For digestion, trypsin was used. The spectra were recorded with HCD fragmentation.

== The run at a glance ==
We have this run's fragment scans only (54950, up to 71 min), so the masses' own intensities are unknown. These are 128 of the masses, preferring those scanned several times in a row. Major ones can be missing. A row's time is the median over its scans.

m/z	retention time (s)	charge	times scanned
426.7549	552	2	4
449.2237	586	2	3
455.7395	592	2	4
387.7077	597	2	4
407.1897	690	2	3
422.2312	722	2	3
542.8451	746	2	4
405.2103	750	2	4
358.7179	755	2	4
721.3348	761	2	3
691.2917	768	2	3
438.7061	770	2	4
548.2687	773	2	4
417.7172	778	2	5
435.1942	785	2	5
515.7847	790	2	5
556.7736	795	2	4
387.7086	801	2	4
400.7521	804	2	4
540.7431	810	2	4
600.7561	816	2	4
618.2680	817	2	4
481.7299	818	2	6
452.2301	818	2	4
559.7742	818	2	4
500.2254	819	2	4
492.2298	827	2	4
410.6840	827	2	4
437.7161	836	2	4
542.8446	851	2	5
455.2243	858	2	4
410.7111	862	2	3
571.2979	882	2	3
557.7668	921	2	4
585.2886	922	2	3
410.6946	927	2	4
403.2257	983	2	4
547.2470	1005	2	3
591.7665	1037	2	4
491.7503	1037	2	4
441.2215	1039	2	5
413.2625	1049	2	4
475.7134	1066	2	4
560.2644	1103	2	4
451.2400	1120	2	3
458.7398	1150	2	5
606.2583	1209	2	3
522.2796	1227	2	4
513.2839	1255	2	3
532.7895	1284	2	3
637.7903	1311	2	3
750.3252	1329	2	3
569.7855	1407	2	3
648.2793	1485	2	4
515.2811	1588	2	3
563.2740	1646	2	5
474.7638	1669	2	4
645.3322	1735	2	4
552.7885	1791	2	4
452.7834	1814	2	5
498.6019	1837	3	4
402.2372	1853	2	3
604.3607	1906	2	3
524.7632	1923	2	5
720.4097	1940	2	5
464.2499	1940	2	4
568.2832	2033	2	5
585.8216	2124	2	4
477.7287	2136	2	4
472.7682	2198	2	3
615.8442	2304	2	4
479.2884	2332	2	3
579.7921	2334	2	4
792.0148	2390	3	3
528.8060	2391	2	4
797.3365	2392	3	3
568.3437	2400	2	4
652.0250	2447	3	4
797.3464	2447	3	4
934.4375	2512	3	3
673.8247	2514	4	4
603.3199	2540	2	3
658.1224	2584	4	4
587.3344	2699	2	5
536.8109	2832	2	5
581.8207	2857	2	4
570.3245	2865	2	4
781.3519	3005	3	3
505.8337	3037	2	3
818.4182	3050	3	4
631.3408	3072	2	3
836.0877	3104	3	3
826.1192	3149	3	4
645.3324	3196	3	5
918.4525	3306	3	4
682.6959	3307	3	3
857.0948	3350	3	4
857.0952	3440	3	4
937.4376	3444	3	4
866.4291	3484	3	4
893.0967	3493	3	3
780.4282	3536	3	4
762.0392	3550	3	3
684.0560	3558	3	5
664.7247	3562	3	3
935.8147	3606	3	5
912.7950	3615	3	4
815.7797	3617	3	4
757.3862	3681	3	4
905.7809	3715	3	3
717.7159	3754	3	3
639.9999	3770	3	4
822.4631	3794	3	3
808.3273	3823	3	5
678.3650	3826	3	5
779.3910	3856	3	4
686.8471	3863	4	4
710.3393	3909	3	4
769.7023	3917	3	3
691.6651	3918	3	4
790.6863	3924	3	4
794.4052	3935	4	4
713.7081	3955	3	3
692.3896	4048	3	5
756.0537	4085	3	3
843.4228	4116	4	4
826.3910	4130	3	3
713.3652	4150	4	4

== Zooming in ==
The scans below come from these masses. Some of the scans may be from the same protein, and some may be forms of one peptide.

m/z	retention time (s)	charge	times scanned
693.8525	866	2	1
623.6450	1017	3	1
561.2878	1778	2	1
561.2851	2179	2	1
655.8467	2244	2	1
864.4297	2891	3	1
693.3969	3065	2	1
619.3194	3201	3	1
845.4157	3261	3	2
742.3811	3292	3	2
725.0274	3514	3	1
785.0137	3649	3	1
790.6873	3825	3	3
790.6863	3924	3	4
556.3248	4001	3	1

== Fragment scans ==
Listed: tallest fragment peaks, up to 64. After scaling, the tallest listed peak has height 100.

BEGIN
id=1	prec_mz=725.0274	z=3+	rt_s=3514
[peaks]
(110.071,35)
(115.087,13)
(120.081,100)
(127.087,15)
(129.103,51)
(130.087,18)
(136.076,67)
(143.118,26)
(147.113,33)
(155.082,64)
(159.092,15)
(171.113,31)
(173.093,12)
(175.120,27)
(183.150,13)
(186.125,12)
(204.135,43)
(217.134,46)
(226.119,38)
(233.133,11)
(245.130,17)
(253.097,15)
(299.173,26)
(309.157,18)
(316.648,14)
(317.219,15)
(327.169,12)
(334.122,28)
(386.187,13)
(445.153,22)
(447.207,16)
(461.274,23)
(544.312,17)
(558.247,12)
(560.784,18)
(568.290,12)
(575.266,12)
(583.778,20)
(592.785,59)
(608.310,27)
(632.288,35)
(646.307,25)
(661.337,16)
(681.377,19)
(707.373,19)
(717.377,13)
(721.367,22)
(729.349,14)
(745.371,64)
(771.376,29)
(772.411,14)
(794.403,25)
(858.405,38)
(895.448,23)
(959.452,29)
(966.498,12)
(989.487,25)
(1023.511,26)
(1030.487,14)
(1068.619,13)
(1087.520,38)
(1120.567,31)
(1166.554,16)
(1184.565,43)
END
Best candidate: VAQWM[+15.9949]LPFPGATSYM[+15.9949]GSIGK
Chance of being right: 90%
Ion assignments: 120.081 -> imm(F) | 127.087 -> internal-PG-CO | 129.103 -> y1-H2O | 130.087 -> y1-NH3 | 136.076 -> imm(Y) | 143.118 -> a2 | 147.113 -> y1 | 155.082 -> internal-PG | 159.092 -> imm(W) | 171.113 -> b2 | 173.093 -> internal-AT | 186.125 -> y2-H2O | 204.135 -> y2 | 217.134 -> internal-PF-CO | 226.119 -> internal-PGA | 245.130 -> internal-PF | 299.173 -> b3 | 317.219 -> y3 | 327.169 -> internal-PGAT | 334.122 -> internal-WM[+15.9949] | 386.187 -> y7++ | 447.207 -> internal-WM[+15.9949]L | 461.274 -> y5 | 544.312 -> y6-CH4SO | 560.784 -> y12-CH4SO++ | 568.290 -> b5-CH4SO | 575.266 -> internal-QWM[+15.9949]L | 583.778 -> y12-H2O++ | 592.785 -> y12++ | 608.310 -> y6 | 632.288 -> b5 | 681.377 -> b6-CH4SO | 707.373 -> y7-CH4SO | 717.377 -> a6 | 745.371 -> b6 | 771.376 -> y7 | 794.403 -> y8-CH4SO | 858.405 -> y8 | 895.448 -> y9-CH4SO | 959.452 -> y9 | 966.498 -> y10-CH4SO | 989.487 -> b8 | 1023.511 -> y11-CH4SO | 1030.487 -> y10 | 1087.520 -> y11 | 1120.567 -> y12-CH4SO | 1166.554 -> y12-H2O | 1184.565 -> y12

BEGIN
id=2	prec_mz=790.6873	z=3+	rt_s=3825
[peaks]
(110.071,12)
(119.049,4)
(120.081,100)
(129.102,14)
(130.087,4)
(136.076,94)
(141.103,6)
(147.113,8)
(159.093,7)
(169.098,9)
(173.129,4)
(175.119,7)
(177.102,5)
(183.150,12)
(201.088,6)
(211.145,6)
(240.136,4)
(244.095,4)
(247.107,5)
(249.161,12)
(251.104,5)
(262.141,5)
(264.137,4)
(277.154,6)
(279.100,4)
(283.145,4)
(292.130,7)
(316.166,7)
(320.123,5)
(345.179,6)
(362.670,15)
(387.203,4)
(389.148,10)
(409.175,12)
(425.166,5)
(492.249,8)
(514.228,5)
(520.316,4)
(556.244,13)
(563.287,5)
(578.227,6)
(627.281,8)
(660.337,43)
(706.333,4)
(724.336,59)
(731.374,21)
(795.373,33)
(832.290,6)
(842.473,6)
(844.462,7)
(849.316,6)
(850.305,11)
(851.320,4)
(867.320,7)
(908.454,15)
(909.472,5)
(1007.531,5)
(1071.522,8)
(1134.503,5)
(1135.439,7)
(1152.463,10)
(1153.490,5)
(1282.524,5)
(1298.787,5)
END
Best candidate: not identified

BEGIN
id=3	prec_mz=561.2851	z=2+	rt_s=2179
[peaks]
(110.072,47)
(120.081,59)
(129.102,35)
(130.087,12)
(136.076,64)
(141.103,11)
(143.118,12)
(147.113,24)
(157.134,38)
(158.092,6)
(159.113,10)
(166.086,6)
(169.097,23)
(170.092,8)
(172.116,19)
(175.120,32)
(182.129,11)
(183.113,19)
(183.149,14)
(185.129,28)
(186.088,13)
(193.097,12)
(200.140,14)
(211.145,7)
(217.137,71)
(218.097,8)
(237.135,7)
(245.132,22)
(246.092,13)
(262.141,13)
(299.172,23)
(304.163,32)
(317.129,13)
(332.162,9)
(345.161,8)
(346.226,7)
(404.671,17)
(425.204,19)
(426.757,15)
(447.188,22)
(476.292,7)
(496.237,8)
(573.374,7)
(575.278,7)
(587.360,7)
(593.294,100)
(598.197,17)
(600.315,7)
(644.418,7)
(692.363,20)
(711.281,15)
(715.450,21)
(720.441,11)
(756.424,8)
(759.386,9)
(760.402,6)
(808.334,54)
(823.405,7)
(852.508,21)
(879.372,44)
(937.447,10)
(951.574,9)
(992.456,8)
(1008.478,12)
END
Best candidate: IANMVPAYDK
Chance of being right: 99%
Ion assignments: 129.102 -> y1-H2O | 130.087 -> y1-NH3 | 136.076 -> imm(Y) | 147.113 -> y1 | 157.134 -> a2 | 185.129 -> b2 | 262.141 -> y2 | 299.172 -> b3 | 317.129 -> internal-ANM | 332.162 -> internal-PAY | 345.161 -> internal-NMV | 425.204 -> y3 | 447.188 -> internal-PAYD | 496.237 -> y4 | 575.278 -> y5-H2O | 593.294 -> y5 | 692.363 -> y6 | 823.405 -> y7 | 937.447 -> y8 | 1008.478 -> y9

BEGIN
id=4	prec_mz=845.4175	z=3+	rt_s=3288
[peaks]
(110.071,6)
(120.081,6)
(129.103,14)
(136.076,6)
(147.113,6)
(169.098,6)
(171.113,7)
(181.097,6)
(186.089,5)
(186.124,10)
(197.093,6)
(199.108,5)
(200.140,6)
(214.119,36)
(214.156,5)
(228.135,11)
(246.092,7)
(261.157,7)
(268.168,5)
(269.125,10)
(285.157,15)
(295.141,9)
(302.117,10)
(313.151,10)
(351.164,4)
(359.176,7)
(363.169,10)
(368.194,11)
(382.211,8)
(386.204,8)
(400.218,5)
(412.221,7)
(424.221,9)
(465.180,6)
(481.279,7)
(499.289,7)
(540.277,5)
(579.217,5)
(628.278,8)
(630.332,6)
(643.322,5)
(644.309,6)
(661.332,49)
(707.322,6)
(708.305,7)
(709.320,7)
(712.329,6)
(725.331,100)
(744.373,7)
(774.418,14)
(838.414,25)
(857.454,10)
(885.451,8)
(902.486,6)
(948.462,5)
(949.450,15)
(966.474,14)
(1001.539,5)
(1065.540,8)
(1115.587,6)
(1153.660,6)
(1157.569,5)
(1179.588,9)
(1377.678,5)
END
Best candidate: VNATLMNIADNPTNVQLPGM[+15.9949]YNK
Chance of being right: 95%
Ion assignments: 129.103 -> y1-H2O | 136.076 -> imm(Y) | 147.113 -> y1 | 171.113 -> internal-PT-CO | 181.097 -> internal-PT-H2O | 186.089 -> internal-NA | 186.124 -> a2 | 197.093 -> b2-NH3 | 199.108 -> internal-PT | 200.140 -> internal-NI-CO | 214.119 -> b2 | 228.135 -> internal-NI | 246.092 -> internal-MN | 261.157 -> y2 | 268.168 -> internal-LPG | 285.157 -> b3 | 295.141 -> internal-NPT-H2O | 302.117 -> internal-PGM[+15.9949] | 313.151 -> internal-NPT | 359.176 -> internal-LMN | 363.169 -> y6++ | 368.194 -> b4-H2O | 386.204 -> b4 | 400.218 -> internal-NATL | 412.221 -> internal-PTNV | 424.221 -> y3 | 465.180 -> internal-PGM[+15.9949]Y | 481.279 -> b5-H2O | 499.289 -> b5 | 540.277 -> internal-PTNVQ | 628.278 -> y5 | 630.332 -> b6 | 661.332 -> y6-CH4SO | 708.305 -> y6-NH3 | 725.331 -> y6 | 744.373 -> b7 | 774.418 -> y7-CH4SO | 838.414 -> y7 | 857.454 -> b8 | 949.450 -> y8-NH3 | 966.474 -> y8 | 1001.539 -> y9-CH4SO | 1065.540 -> y9 | 1115.587 -> y10-CH4SO | 1157.569 -> b11 | 1179.588 -> y10 | 1377.678 -> y12

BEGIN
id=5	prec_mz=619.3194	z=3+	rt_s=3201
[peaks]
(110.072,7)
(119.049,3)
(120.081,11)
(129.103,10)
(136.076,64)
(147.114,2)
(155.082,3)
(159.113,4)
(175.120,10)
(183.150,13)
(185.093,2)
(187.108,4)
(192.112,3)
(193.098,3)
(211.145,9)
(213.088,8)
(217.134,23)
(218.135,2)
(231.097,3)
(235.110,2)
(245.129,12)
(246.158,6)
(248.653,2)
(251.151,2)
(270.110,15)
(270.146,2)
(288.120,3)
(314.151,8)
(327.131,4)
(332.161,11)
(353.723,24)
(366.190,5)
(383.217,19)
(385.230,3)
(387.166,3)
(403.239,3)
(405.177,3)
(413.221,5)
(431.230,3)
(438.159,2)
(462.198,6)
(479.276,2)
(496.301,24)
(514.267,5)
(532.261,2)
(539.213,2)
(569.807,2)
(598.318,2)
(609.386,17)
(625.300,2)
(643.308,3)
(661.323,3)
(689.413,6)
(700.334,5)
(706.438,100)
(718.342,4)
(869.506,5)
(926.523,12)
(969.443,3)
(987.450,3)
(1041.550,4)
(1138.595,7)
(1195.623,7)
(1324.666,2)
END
Best candidate: PFSVTEGPDGYPLIHAR
Chance of being right: 99%
Ion assignments: 110.072 -> imm(H) | 120.081 -> imm(F) | 136.076 -> imm(Y) | 155.082 -> internal-GP | 159.113 -> internal-SV-CO | 175.120 -> y1 | 183.150 -> internal-PL-CO | 185.093 -> internal-PD-CO | 187.108 -> internal-SV | 192.112 -> y3++ | 211.145 -> internal-PL | 213.088 -> internal-PD | 217.134 -> a2 | 231.097 -> internal-TE | 235.110 -> internal-FS | 245.129 -> b2 | 246.158 -> y2 | 248.653 -> y4++ | 251.151 -> internal-IH | 270.110 -> internal-GPD | 288.120 -> internal-TEG | 314.151 -> b3-H2O | 327.131 -> internal-GPDG | 332.161 -> b3 | 353.723 -> y6++ | 366.190 -> y3-NH3 | 383.217 -> y3 | 413.221 -> b4-H2O | 431.230 -> b4 | 479.276 -> y4-NH3 | 496.301 -> y4 | 514.267 -> b5-H2O | 569.807 -> y10++ | 598.318 -> y11++ | 609.386 -> y5 | 643.308 -> b6-H2O | 661.323 -> b6 | 689.413 -> y6-NH3 | 700.334 -> b7-H2O | 706.438 -> y6 | 718.342 -> b7 | 869.506 -> y7 | 926.523 -> y8 | 969.443 -> b10-H2O | 987.450 -> b10 | 1041.550 -> y9 | 1138.595 -> y10 | 1195.623 -> y11 | 1324.666 -> y12

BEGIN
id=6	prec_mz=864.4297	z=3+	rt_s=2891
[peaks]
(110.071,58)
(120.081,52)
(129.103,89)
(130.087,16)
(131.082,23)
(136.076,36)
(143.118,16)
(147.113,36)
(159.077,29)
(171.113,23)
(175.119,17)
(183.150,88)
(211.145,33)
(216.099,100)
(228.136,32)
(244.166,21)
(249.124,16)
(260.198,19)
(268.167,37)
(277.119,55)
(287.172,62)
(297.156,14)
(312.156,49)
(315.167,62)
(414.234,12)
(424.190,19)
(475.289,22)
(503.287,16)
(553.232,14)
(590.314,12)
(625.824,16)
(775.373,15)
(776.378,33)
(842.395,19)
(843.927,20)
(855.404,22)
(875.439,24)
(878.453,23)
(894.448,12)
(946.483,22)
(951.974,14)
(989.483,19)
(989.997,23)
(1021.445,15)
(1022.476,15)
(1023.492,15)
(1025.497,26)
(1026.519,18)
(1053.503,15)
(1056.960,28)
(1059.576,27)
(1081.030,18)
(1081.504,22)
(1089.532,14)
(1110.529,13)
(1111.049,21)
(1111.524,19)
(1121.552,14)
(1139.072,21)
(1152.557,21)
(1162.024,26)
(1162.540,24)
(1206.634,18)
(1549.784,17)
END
Best candidate: SAGVVQFDTTQNHFLAVGEDSQIK
Chance of being right: 99%
Ion assignments: 110.071 -> imm(H) | 120.081 -> imm(F) | 129.103 -> y1-H2O | 130.087 -> y1-NH3 | 131.082 -> a2 | 143.118 -> internal-AV-CO | 147.113 -> y1 | 159.077 -> b2 | 171.113 -> internal-AV | 216.099 -> b3 | 228.136 -> internal-VQ | 260.198 -> y2 | 287.172 -> a4 | 297.156 -> b4-H2O | 315.167 -> b4 | 414.234 -> b5 | 475.289 -> y4 | 590.314 -> y5 | 776.378 -> y7 | 843.927 -> y15++ | 875.439 -> y8 | 894.448 -> y16++ | 946.483 -> y9 | 951.974 -> y17++ | 1025.497 -> y18++ | 1059.576 -> y10 | 1081.030 -> y19-NH3++ | 1089.532 -> y19++ | 1139.072 -> y20++ | 1206.634 -> y11

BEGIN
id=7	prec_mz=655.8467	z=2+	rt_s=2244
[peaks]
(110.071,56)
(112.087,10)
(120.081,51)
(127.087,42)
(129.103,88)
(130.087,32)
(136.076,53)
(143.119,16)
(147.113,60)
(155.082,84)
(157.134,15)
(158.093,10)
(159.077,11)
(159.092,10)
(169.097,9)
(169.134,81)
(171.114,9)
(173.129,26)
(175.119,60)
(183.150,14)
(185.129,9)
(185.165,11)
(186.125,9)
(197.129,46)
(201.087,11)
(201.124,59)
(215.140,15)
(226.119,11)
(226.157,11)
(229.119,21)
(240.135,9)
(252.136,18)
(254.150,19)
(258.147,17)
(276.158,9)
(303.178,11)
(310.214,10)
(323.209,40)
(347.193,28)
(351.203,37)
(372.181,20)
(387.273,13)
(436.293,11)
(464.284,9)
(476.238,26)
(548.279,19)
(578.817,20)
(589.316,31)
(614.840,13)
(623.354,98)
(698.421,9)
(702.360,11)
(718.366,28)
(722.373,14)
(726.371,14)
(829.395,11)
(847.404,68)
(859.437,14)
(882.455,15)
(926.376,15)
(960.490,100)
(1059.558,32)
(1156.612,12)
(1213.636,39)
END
Best candidate: PGPVIEEIEAEK
Chance of being right: 50%
Lower-ranked matches: PGPVIEELEAEK, 50%
Mass alone cannot separate the I and L versions.
Ion assignments for the first candidate: 127.087 -> a2 | 129.103 -> y1-H2O | 130.087 -> y1-NH3 | 147.113 -> y1 | 155.082 -> b2 | 169.134 -> internal-PV-CO | 197.129 -> internal-PV | 201.087 -> internal-EA | 252.136 -> b3 | 254.150 -> internal-GPV | 258.147 -> y2-H2O | 276.158 -> y2 | 310.214 -> internal-PVI | 323.209 -> a4 | 347.193 -> y3 | 351.203 -> b4 | 436.293 -> a5 | 464.284 -> b5 | 476.238 -> y4 | 578.817 -> y10++ | 589.316 -> y5 | 718.366 -> y6 | 722.373 -> b7 | 829.395 -> y7-H2O | 847.404 -> y7 | 960.490 -> y8 | 1059.558 -> y9 | 1156.612 -> y10 | 1213.636 -> y11

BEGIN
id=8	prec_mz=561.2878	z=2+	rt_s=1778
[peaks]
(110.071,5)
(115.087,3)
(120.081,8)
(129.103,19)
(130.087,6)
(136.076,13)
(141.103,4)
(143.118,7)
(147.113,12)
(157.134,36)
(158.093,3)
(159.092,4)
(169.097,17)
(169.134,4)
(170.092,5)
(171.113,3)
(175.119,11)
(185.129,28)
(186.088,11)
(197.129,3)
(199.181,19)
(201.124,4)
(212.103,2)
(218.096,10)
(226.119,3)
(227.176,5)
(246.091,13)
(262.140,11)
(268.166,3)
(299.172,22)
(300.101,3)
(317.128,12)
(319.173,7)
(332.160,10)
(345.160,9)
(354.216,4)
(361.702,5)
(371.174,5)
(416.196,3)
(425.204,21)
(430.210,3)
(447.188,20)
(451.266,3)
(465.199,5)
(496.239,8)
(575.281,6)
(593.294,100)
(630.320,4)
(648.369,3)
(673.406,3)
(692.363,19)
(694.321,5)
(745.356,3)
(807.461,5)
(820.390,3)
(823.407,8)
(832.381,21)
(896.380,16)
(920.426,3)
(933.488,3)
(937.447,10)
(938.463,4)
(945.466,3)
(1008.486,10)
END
The same precursor as scan 3, but 7 min earlier. The peaks in common include scan 3's y2, y3, y4, y5, y6, y7, y8 and y9.
Best candidate: IANMVPAYDK
Chance of being right: 99%
Ion assignments: 129.103 -> y1-H2O | 130.087 -> y1-NH3 | 136.076 -> imm(Y) | 141.103 -> internal-PA-CO | 147.113 -> y1 | 157.134 -> a2 | 158.093 -> internal-AN-CO | 169.097 -> internal-PA | 169.134 -> internal-VP-CO | 185.129 -> b2 | 186.088 -> internal-AN | 197.129 -> internal-VP | 218.096 -> internal-NM-CO | 246.091 -> internal-NM | 262.140 -> y2 | 268.166 -> internal-VPA | 299.172 -> b3 | 317.128 -> internal-ANM | 332.160 -> internal-PAY | 345.160 -> internal-NMV | 416.196 -> internal-ANMV | 425.204 -> y3 | 430.210 -> b4 | 447.188 -> internal-PAYD | 496.239 -> y4 | 575.281 -> y5-H2O | 593.294 -> y5 | 692.363 -> y6 | 823.407 -> y7 | 920.426 -> y8-NH3 | 937.447 -> y8 | 1008.486 -> y9

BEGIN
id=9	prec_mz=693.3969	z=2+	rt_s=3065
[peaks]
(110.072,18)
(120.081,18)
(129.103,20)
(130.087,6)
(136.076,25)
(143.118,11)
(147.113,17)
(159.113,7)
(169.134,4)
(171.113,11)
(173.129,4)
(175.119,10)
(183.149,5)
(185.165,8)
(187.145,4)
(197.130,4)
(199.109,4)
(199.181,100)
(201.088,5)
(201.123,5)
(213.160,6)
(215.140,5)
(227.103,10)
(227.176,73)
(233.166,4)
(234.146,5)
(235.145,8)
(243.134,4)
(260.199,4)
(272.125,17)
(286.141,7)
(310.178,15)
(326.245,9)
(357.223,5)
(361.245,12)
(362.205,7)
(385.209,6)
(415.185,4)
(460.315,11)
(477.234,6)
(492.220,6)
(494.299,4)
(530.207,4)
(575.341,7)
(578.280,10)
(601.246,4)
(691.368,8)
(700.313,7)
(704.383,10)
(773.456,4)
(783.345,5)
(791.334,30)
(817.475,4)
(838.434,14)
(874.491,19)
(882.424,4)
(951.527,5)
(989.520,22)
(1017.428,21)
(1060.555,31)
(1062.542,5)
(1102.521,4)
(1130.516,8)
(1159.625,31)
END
Best candidate: IIVADGLEDVTIK
Chance of being right: 99%
Ion assignments: 129.103 -> y1-H2O | 130.087 -> y1-NH3 | 143.118 -> internal-VA-CO | 147.113 -> y1 | 171.113 -> internal-VA | 173.129 -> internal-VT-CO | 185.165 -> internal-IV-CO | 187.145 -> internal-TI-CO | 197.130 -> internal-TI-H2O | 199.181 -> a2 | 201.123 -> internal-VT | 213.160 -> internal-IV | 215.140 -> internal-TI | 227.176 -> b2 | 243.134 -> internal-LE | 260.199 -> y2 | 286.141 -> internal-VAD | 326.245 -> b3 | 361.245 -> y3 | 415.185 -> internal-DGLE | 460.315 -> y4 | 494.299 -> b5-H2O | 575.341 -> y5 | 704.383 -> y6 | 817.475 -> y7 | 874.491 -> y8 | 989.520 -> y9 | 1060.555 -> y10 | 1159.625 -> y11

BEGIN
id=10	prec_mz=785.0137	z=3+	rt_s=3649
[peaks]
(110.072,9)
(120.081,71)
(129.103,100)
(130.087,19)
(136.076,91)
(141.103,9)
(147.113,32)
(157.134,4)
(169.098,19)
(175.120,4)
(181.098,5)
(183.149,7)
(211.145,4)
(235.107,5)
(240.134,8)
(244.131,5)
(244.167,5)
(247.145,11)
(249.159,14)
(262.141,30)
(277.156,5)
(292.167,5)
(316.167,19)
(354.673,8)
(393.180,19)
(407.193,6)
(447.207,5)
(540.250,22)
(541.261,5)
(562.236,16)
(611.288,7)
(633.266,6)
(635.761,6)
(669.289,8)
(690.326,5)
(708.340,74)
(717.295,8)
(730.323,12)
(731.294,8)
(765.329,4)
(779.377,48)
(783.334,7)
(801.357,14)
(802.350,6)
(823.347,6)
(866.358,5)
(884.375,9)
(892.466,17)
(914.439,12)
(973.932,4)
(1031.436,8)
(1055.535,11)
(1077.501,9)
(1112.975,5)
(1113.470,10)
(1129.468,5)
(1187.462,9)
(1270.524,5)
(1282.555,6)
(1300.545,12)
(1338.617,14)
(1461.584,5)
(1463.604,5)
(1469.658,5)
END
Best candidate: [-17.0265]-QYNM[+15.9949]DNTLDGFYIAPAFMDK
Chance of being right: 90%
Ion assignments: 120.081 -> imm(F) | 129.103 -> y1-H2O | 130.087 -> y1-NH3 | 136.076 -> imm(Y) | 141.103 -> internal-AP-CO | 147.113 -> y1 | 169.098 -> internal-AP | 240.134 -> internal-APA | 244.131 -> y2-H2O | 249.159 -> internal-YI-CO | 262.141 -> y2 | 277.156 -> internal-YI | 316.167 -> internal-PAF | 354.673 -> y6++ | 393.180 -> y3 | 447.207 -> internal-PAFM | 540.250 -> y4 | 562.236 -> internal-PAFMD | 611.288 -> y5 | 690.326 -> y6-H2O | 708.340 -> y6 | 779.377 -> y7 | 892.466 -> y8 | 973.932 -> y17-H2O++ | 1055.535 -> y9 | 1112.975 -> y19-NH3++ | 1113.470 -> y19-NH3++ 13C | 1461.584 -> b12

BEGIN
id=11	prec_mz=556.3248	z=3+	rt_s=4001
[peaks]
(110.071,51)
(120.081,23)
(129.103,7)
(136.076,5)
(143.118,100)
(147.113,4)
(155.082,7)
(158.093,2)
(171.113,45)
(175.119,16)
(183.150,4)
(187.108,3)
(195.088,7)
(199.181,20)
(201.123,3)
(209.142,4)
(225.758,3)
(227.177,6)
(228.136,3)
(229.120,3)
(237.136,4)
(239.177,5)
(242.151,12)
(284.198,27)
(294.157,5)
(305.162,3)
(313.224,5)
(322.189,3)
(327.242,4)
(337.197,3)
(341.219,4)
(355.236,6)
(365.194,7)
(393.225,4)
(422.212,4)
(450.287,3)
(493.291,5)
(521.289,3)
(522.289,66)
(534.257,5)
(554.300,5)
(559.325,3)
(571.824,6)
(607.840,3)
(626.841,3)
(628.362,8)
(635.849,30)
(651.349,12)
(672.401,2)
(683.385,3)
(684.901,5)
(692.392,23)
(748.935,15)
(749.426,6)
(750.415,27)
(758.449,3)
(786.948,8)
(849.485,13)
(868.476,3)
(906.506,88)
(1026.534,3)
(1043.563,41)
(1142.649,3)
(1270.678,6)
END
Best candidate: GILLGAVHGVVESLFR
Chance of being right: 99%
Ion assignments: 110.071 -> imm(H) | 120.081 -> imm(F) | 143.118 -> a2 | 158.093 -> y1-NH3 | 171.113 -> b2 | 175.119 -> y1 | 195.088 -> internal-HG | 199.181 -> internal-IL-CO | 201.123 -> internal-SL | 209.142 -> internal-VH-CO | 227.177 -> internal-IL | 228.136 -> internal-GAV | 229.120 -> internal-VE | 237.136 -> internal-VH | 242.151 -> internal-LGA | 284.198 -> b3 | 294.157 -> internal-VHG | 305.162 -> y2-NH3 | 322.189 -> y2 | 341.219 -> internal-LGAV | 355.236 -> internal-LLGA | 365.194 -> internal-GAVH | 393.225 -> internal-VHGV | 522.289 -> y9++ | 571.824 -> y10++ | 626.841 -> y12-H2O++ | 635.849 -> y12++ | 651.349 -> y5 | 683.385 -> y13-H2O++ | 692.392 -> y13++ | 748.935 -> y14++ | 750.415 -> y6 | 849.485 -> y7 | 906.506 -> y8 | 1026.534 -> y9-NH3 | 1043.563 -> y9

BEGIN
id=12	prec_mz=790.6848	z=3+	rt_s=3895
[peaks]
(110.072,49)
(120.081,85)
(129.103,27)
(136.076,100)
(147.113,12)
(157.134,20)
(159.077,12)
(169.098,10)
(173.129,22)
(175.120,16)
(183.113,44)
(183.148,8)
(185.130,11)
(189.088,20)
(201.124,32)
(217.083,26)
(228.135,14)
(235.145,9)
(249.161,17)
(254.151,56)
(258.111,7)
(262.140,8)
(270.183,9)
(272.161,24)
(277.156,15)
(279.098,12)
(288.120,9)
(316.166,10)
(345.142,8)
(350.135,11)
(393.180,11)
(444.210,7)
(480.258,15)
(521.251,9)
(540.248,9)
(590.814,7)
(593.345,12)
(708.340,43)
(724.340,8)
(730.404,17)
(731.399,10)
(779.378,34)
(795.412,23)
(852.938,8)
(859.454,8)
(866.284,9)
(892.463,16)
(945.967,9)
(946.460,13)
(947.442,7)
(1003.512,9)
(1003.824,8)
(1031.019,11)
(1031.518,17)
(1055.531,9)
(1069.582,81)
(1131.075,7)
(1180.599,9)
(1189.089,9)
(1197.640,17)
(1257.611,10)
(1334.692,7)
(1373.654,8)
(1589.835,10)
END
Compared with scan 10, this peptide measures about 17.01 Da heavier. Recurring here: scan 10's y1, y2, y3, y4, y6, y7, y8 and y9.
Best candidate: QYNM[+15.9949]DNTLDGFYIAPAFMDK
Chance of being right: 90%
Ion assignments: 120.081 -> imm(F) | 129.103 -> y1-H2O | 136.076 -> imm(Y) | 147.113 -> y1 | 262.140 -> y2 | 316.166 -> internal-PAF | 393.180 -> y3 | 444.210 -> internal-DNTL | 540.248 -> y4 | 708.340 -> y6 | 779.378 -> y7 | 892.463 -> y8 | 1055.531 -> y9
Further peaks fit a co-eluting peptide: ISALSEAGVIYVMTHDSIGLGEDGPTHQPIEHLASFR (5+), giving 175.120 -> y1 | 201.124 -> b2 | 272.161 -> b3 | 480.258 -> y4 | 593.345 -> y5 | 730.404 -> y6 | 1069.582 -> y9 | 1197.640 -> y10 | 1334.692 -> y11

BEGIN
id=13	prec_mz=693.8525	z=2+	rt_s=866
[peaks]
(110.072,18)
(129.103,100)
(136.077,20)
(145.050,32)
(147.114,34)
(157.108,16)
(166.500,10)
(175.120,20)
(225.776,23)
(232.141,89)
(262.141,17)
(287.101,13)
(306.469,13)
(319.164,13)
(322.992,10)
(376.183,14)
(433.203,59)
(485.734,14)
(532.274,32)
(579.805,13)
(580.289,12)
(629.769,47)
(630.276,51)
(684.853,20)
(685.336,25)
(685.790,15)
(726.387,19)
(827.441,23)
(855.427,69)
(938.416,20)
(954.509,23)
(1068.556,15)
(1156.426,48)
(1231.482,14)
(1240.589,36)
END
Best candidate: RQLQAEEVGGGDK
Chance of being right: 99%
Ion assignments: 129.103 -> y1-H2O | 147.114 -> y1 | 262.141 -> y2 | 287.101 -> internal-GGGD | 319.164 -> y3 | 376.183 -> y4 | 433.203 -> y5 | 532.274 -> y6 | 684.853 -> parent-H2O++ | 685.336 -> parent-NH3++ | 726.387 -> b6 | 827.441 -> a7 | 855.427 -> b7 | 954.509 -> b8 | 1068.556 -> b10 | 1240.589 -> b12

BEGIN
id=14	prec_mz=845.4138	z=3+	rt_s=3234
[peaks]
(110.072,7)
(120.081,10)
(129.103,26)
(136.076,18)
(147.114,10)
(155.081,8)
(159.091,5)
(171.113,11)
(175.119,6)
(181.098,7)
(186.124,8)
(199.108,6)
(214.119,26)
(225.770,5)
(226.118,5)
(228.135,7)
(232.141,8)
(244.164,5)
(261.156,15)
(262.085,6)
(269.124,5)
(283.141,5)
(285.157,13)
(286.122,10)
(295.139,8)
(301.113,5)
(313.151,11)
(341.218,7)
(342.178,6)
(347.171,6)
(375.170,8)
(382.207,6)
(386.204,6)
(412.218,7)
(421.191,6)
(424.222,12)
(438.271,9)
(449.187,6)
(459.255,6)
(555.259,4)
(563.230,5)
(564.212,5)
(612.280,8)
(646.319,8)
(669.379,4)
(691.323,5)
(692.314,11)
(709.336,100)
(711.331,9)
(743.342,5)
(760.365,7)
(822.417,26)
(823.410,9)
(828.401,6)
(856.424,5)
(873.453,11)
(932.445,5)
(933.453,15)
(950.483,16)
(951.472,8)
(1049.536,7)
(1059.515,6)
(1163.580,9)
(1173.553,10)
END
Same precursor as scan 4. A modification may sit on another residue here, which would move the fragments between the two sites. Shared peaks include that scan's b2, b3, b4, y1, y2 and y3.
Best candidate: VNATLM[+15.9949]NIADNPTNVQLPGMYNK
Chance of being right: 99%
Ion assignments: 129.103 -> y1-H2O | 136.076 -> imm(Y) | 147.114 -> y1 | 155.081 -> internal-PG | 171.113 -> internal-PT-CO | 181.098 -> internal-PT-H2O | 186.124 -> a2 | 199.108 -> internal-PT | 214.119 -> b2 | 228.135 -> internal-NI | 261.156 -> y2 | 262.085 -> internal-M[+15.9949]N | 285.157 -> b3 | 286.122 -> internal-PGM | 295.139 -> internal-NPT-H2O | 301.113 -> internal-ADN | 313.151 -> internal-NPT | 341.218 -> internal-VQL | 342.178 -> internal-NVQ | 375.170 -> internal-LM[+15.9949]N | 386.204 -> b4 | 412.218 -> internal-PTNV | 424.222 -> y3 | 438.271 -> internal-VQLP | 449.187 -> internal-PGMY | 555.259 -> y4 | 563.230 -> internal-PGMYN | 612.280 -> y5 | 646.319 -> b6 | 692.314 -> y6-NH3 | 709.336 -> y6 | 743.342 -> b7-NH3 | 760.365 -> b7 | 822.417 -> y7 | 856.424 -> b8-NH3 | 873.453 -> b8 | 933.453 -> y8-NH3 | 950.483 -> y8 | 1049.536 -> y9 | 1059.515 -> b10 | 1163.580 -> y10 | 1173.553 -> b11

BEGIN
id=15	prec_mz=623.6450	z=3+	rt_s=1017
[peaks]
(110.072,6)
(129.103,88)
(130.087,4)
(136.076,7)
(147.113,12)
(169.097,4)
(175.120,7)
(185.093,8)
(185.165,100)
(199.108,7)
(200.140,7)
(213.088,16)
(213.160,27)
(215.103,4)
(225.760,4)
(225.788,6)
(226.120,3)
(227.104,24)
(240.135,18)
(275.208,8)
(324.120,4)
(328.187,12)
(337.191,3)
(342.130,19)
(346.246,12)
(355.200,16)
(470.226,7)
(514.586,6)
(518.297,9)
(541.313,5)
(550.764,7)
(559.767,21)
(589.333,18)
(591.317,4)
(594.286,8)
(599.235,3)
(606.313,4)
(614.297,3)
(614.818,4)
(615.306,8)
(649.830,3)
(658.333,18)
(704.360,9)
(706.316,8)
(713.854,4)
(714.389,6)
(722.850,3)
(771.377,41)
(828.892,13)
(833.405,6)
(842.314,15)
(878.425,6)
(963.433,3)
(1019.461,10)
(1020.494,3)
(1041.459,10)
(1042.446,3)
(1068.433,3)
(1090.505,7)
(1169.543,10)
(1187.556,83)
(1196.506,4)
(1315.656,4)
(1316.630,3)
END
Best candidate: IVDPEKPAGEEDAGDAKK
Chance of being right: 99%
Ion assignments: 129.103 -> y1-H2O | 130.087 -> y1-NH3 | 147.113 -> y1 | 169.097 -> internal-PA | 185.093 -> internal-DP-CO | 185.165 -> a2 | 199.108 -> internal-PE-CO | 200.140 -> internal-AK | 213.088 -> internal-DP | 213.160 -> b2 | 215.103 -> internal-VD | 226.120 -> internal-PAG | 227.104 -> internal-PE | 275.208 -> y2 | 324.120 -> internal-DPE-H2O | 328.187 -> b3 | 337.191 -> internal-PEK-H2O | 342.130 -> internal-DPE | 346.246 -> y3 | 355.200 -> internal-PEK | 470.226 -> internal-DPEK | 514.586 -> y15+++ | 518.297 -> y5 | 589.333 -> y6 | 594.286 -> y12++ | 599.235 -> internal-PAGEED | 658.333 -> y13++ | 704.360 -> y7 | 713.854 -> y14-H2O++ | 722.850 -> y14++ | 771.377 -> y15++ | 828.892 -> y16++ | 833.405 -> y8 | 878.425 -> y17++ | 1019.461 -> y10 | 1090.505 -> y11 | 1169.543 -> y12-H2O | 1187.556 -> y12 | 1315.656 -> y13

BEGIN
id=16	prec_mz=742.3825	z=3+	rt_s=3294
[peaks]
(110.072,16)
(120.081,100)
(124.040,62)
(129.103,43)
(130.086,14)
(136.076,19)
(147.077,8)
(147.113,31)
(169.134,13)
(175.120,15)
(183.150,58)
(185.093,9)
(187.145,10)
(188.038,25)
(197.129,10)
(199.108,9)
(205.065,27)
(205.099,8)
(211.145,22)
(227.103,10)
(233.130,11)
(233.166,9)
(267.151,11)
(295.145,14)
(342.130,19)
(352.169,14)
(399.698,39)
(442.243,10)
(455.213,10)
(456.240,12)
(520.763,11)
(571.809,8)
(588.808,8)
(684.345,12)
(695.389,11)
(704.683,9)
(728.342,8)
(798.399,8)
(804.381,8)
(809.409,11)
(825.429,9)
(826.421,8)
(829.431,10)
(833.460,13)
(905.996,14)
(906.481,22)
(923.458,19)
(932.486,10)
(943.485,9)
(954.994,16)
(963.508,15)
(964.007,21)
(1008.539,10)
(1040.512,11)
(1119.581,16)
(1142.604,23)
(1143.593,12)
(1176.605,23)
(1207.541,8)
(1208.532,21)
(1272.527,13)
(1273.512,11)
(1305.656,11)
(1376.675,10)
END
Best candidate: IPDEIMAALEPIKDNEEAVK
Chance of being right: 90%
Ion assignments: 129.103 -> y1-H2O | 130.086 -> y1-NH3 | 147.113 -> y1 | 183.150 -> a2 | 211.145 -> b2 | 455.213 -> b4 | 571.809 -> y10++ | 684.345 -> y12-NH3++ | 804.381 -> y7 | 829.431 -> y15++ | 932.486 -> y8 | 1142.604 -> y10
Further peaks fit a co-eluting peptide: GM[+15.9949]FGFFFAEGPVNNFSDAKK (3+), giving 205.065 -> b2 | 923.458 -> y8 | 1119.581 -> y10 | 1176.605 -> y11 | 1305.656 -> y12

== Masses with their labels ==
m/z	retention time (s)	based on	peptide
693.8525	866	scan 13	RQLQAEEVGGGDK
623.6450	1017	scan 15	IVDPEKPAGEEDAGDAKK
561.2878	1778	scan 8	IANMVPAYDK
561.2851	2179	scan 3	IANMVPAYDK
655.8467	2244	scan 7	PGPVIEEIEAEK (I or L uncertain)
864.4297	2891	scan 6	SAGVVQFDTTQNHFLAVGEDSQIK
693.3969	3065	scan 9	IIVADGLEDVTIK
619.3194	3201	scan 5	PFSVTEGPDGYPLIHAR
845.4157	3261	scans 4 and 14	VNATLM[+15.9949]NIADNPTNVQLPGMYNK
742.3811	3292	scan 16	IPDEIMAALEPIKDNEEAVK
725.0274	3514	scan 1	VAQWM[+15.9949]LPFPGATSYM[+15.9949]GSIGK
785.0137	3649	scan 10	[-17.0265]-QYNM[+15.9949]DNTLDGFYIAPAFMDK
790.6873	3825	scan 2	unknown
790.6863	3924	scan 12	QYNM[+15.9949]DNTLDGFYIAPAFMDK
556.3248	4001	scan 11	GILLGAVHGVVESLFR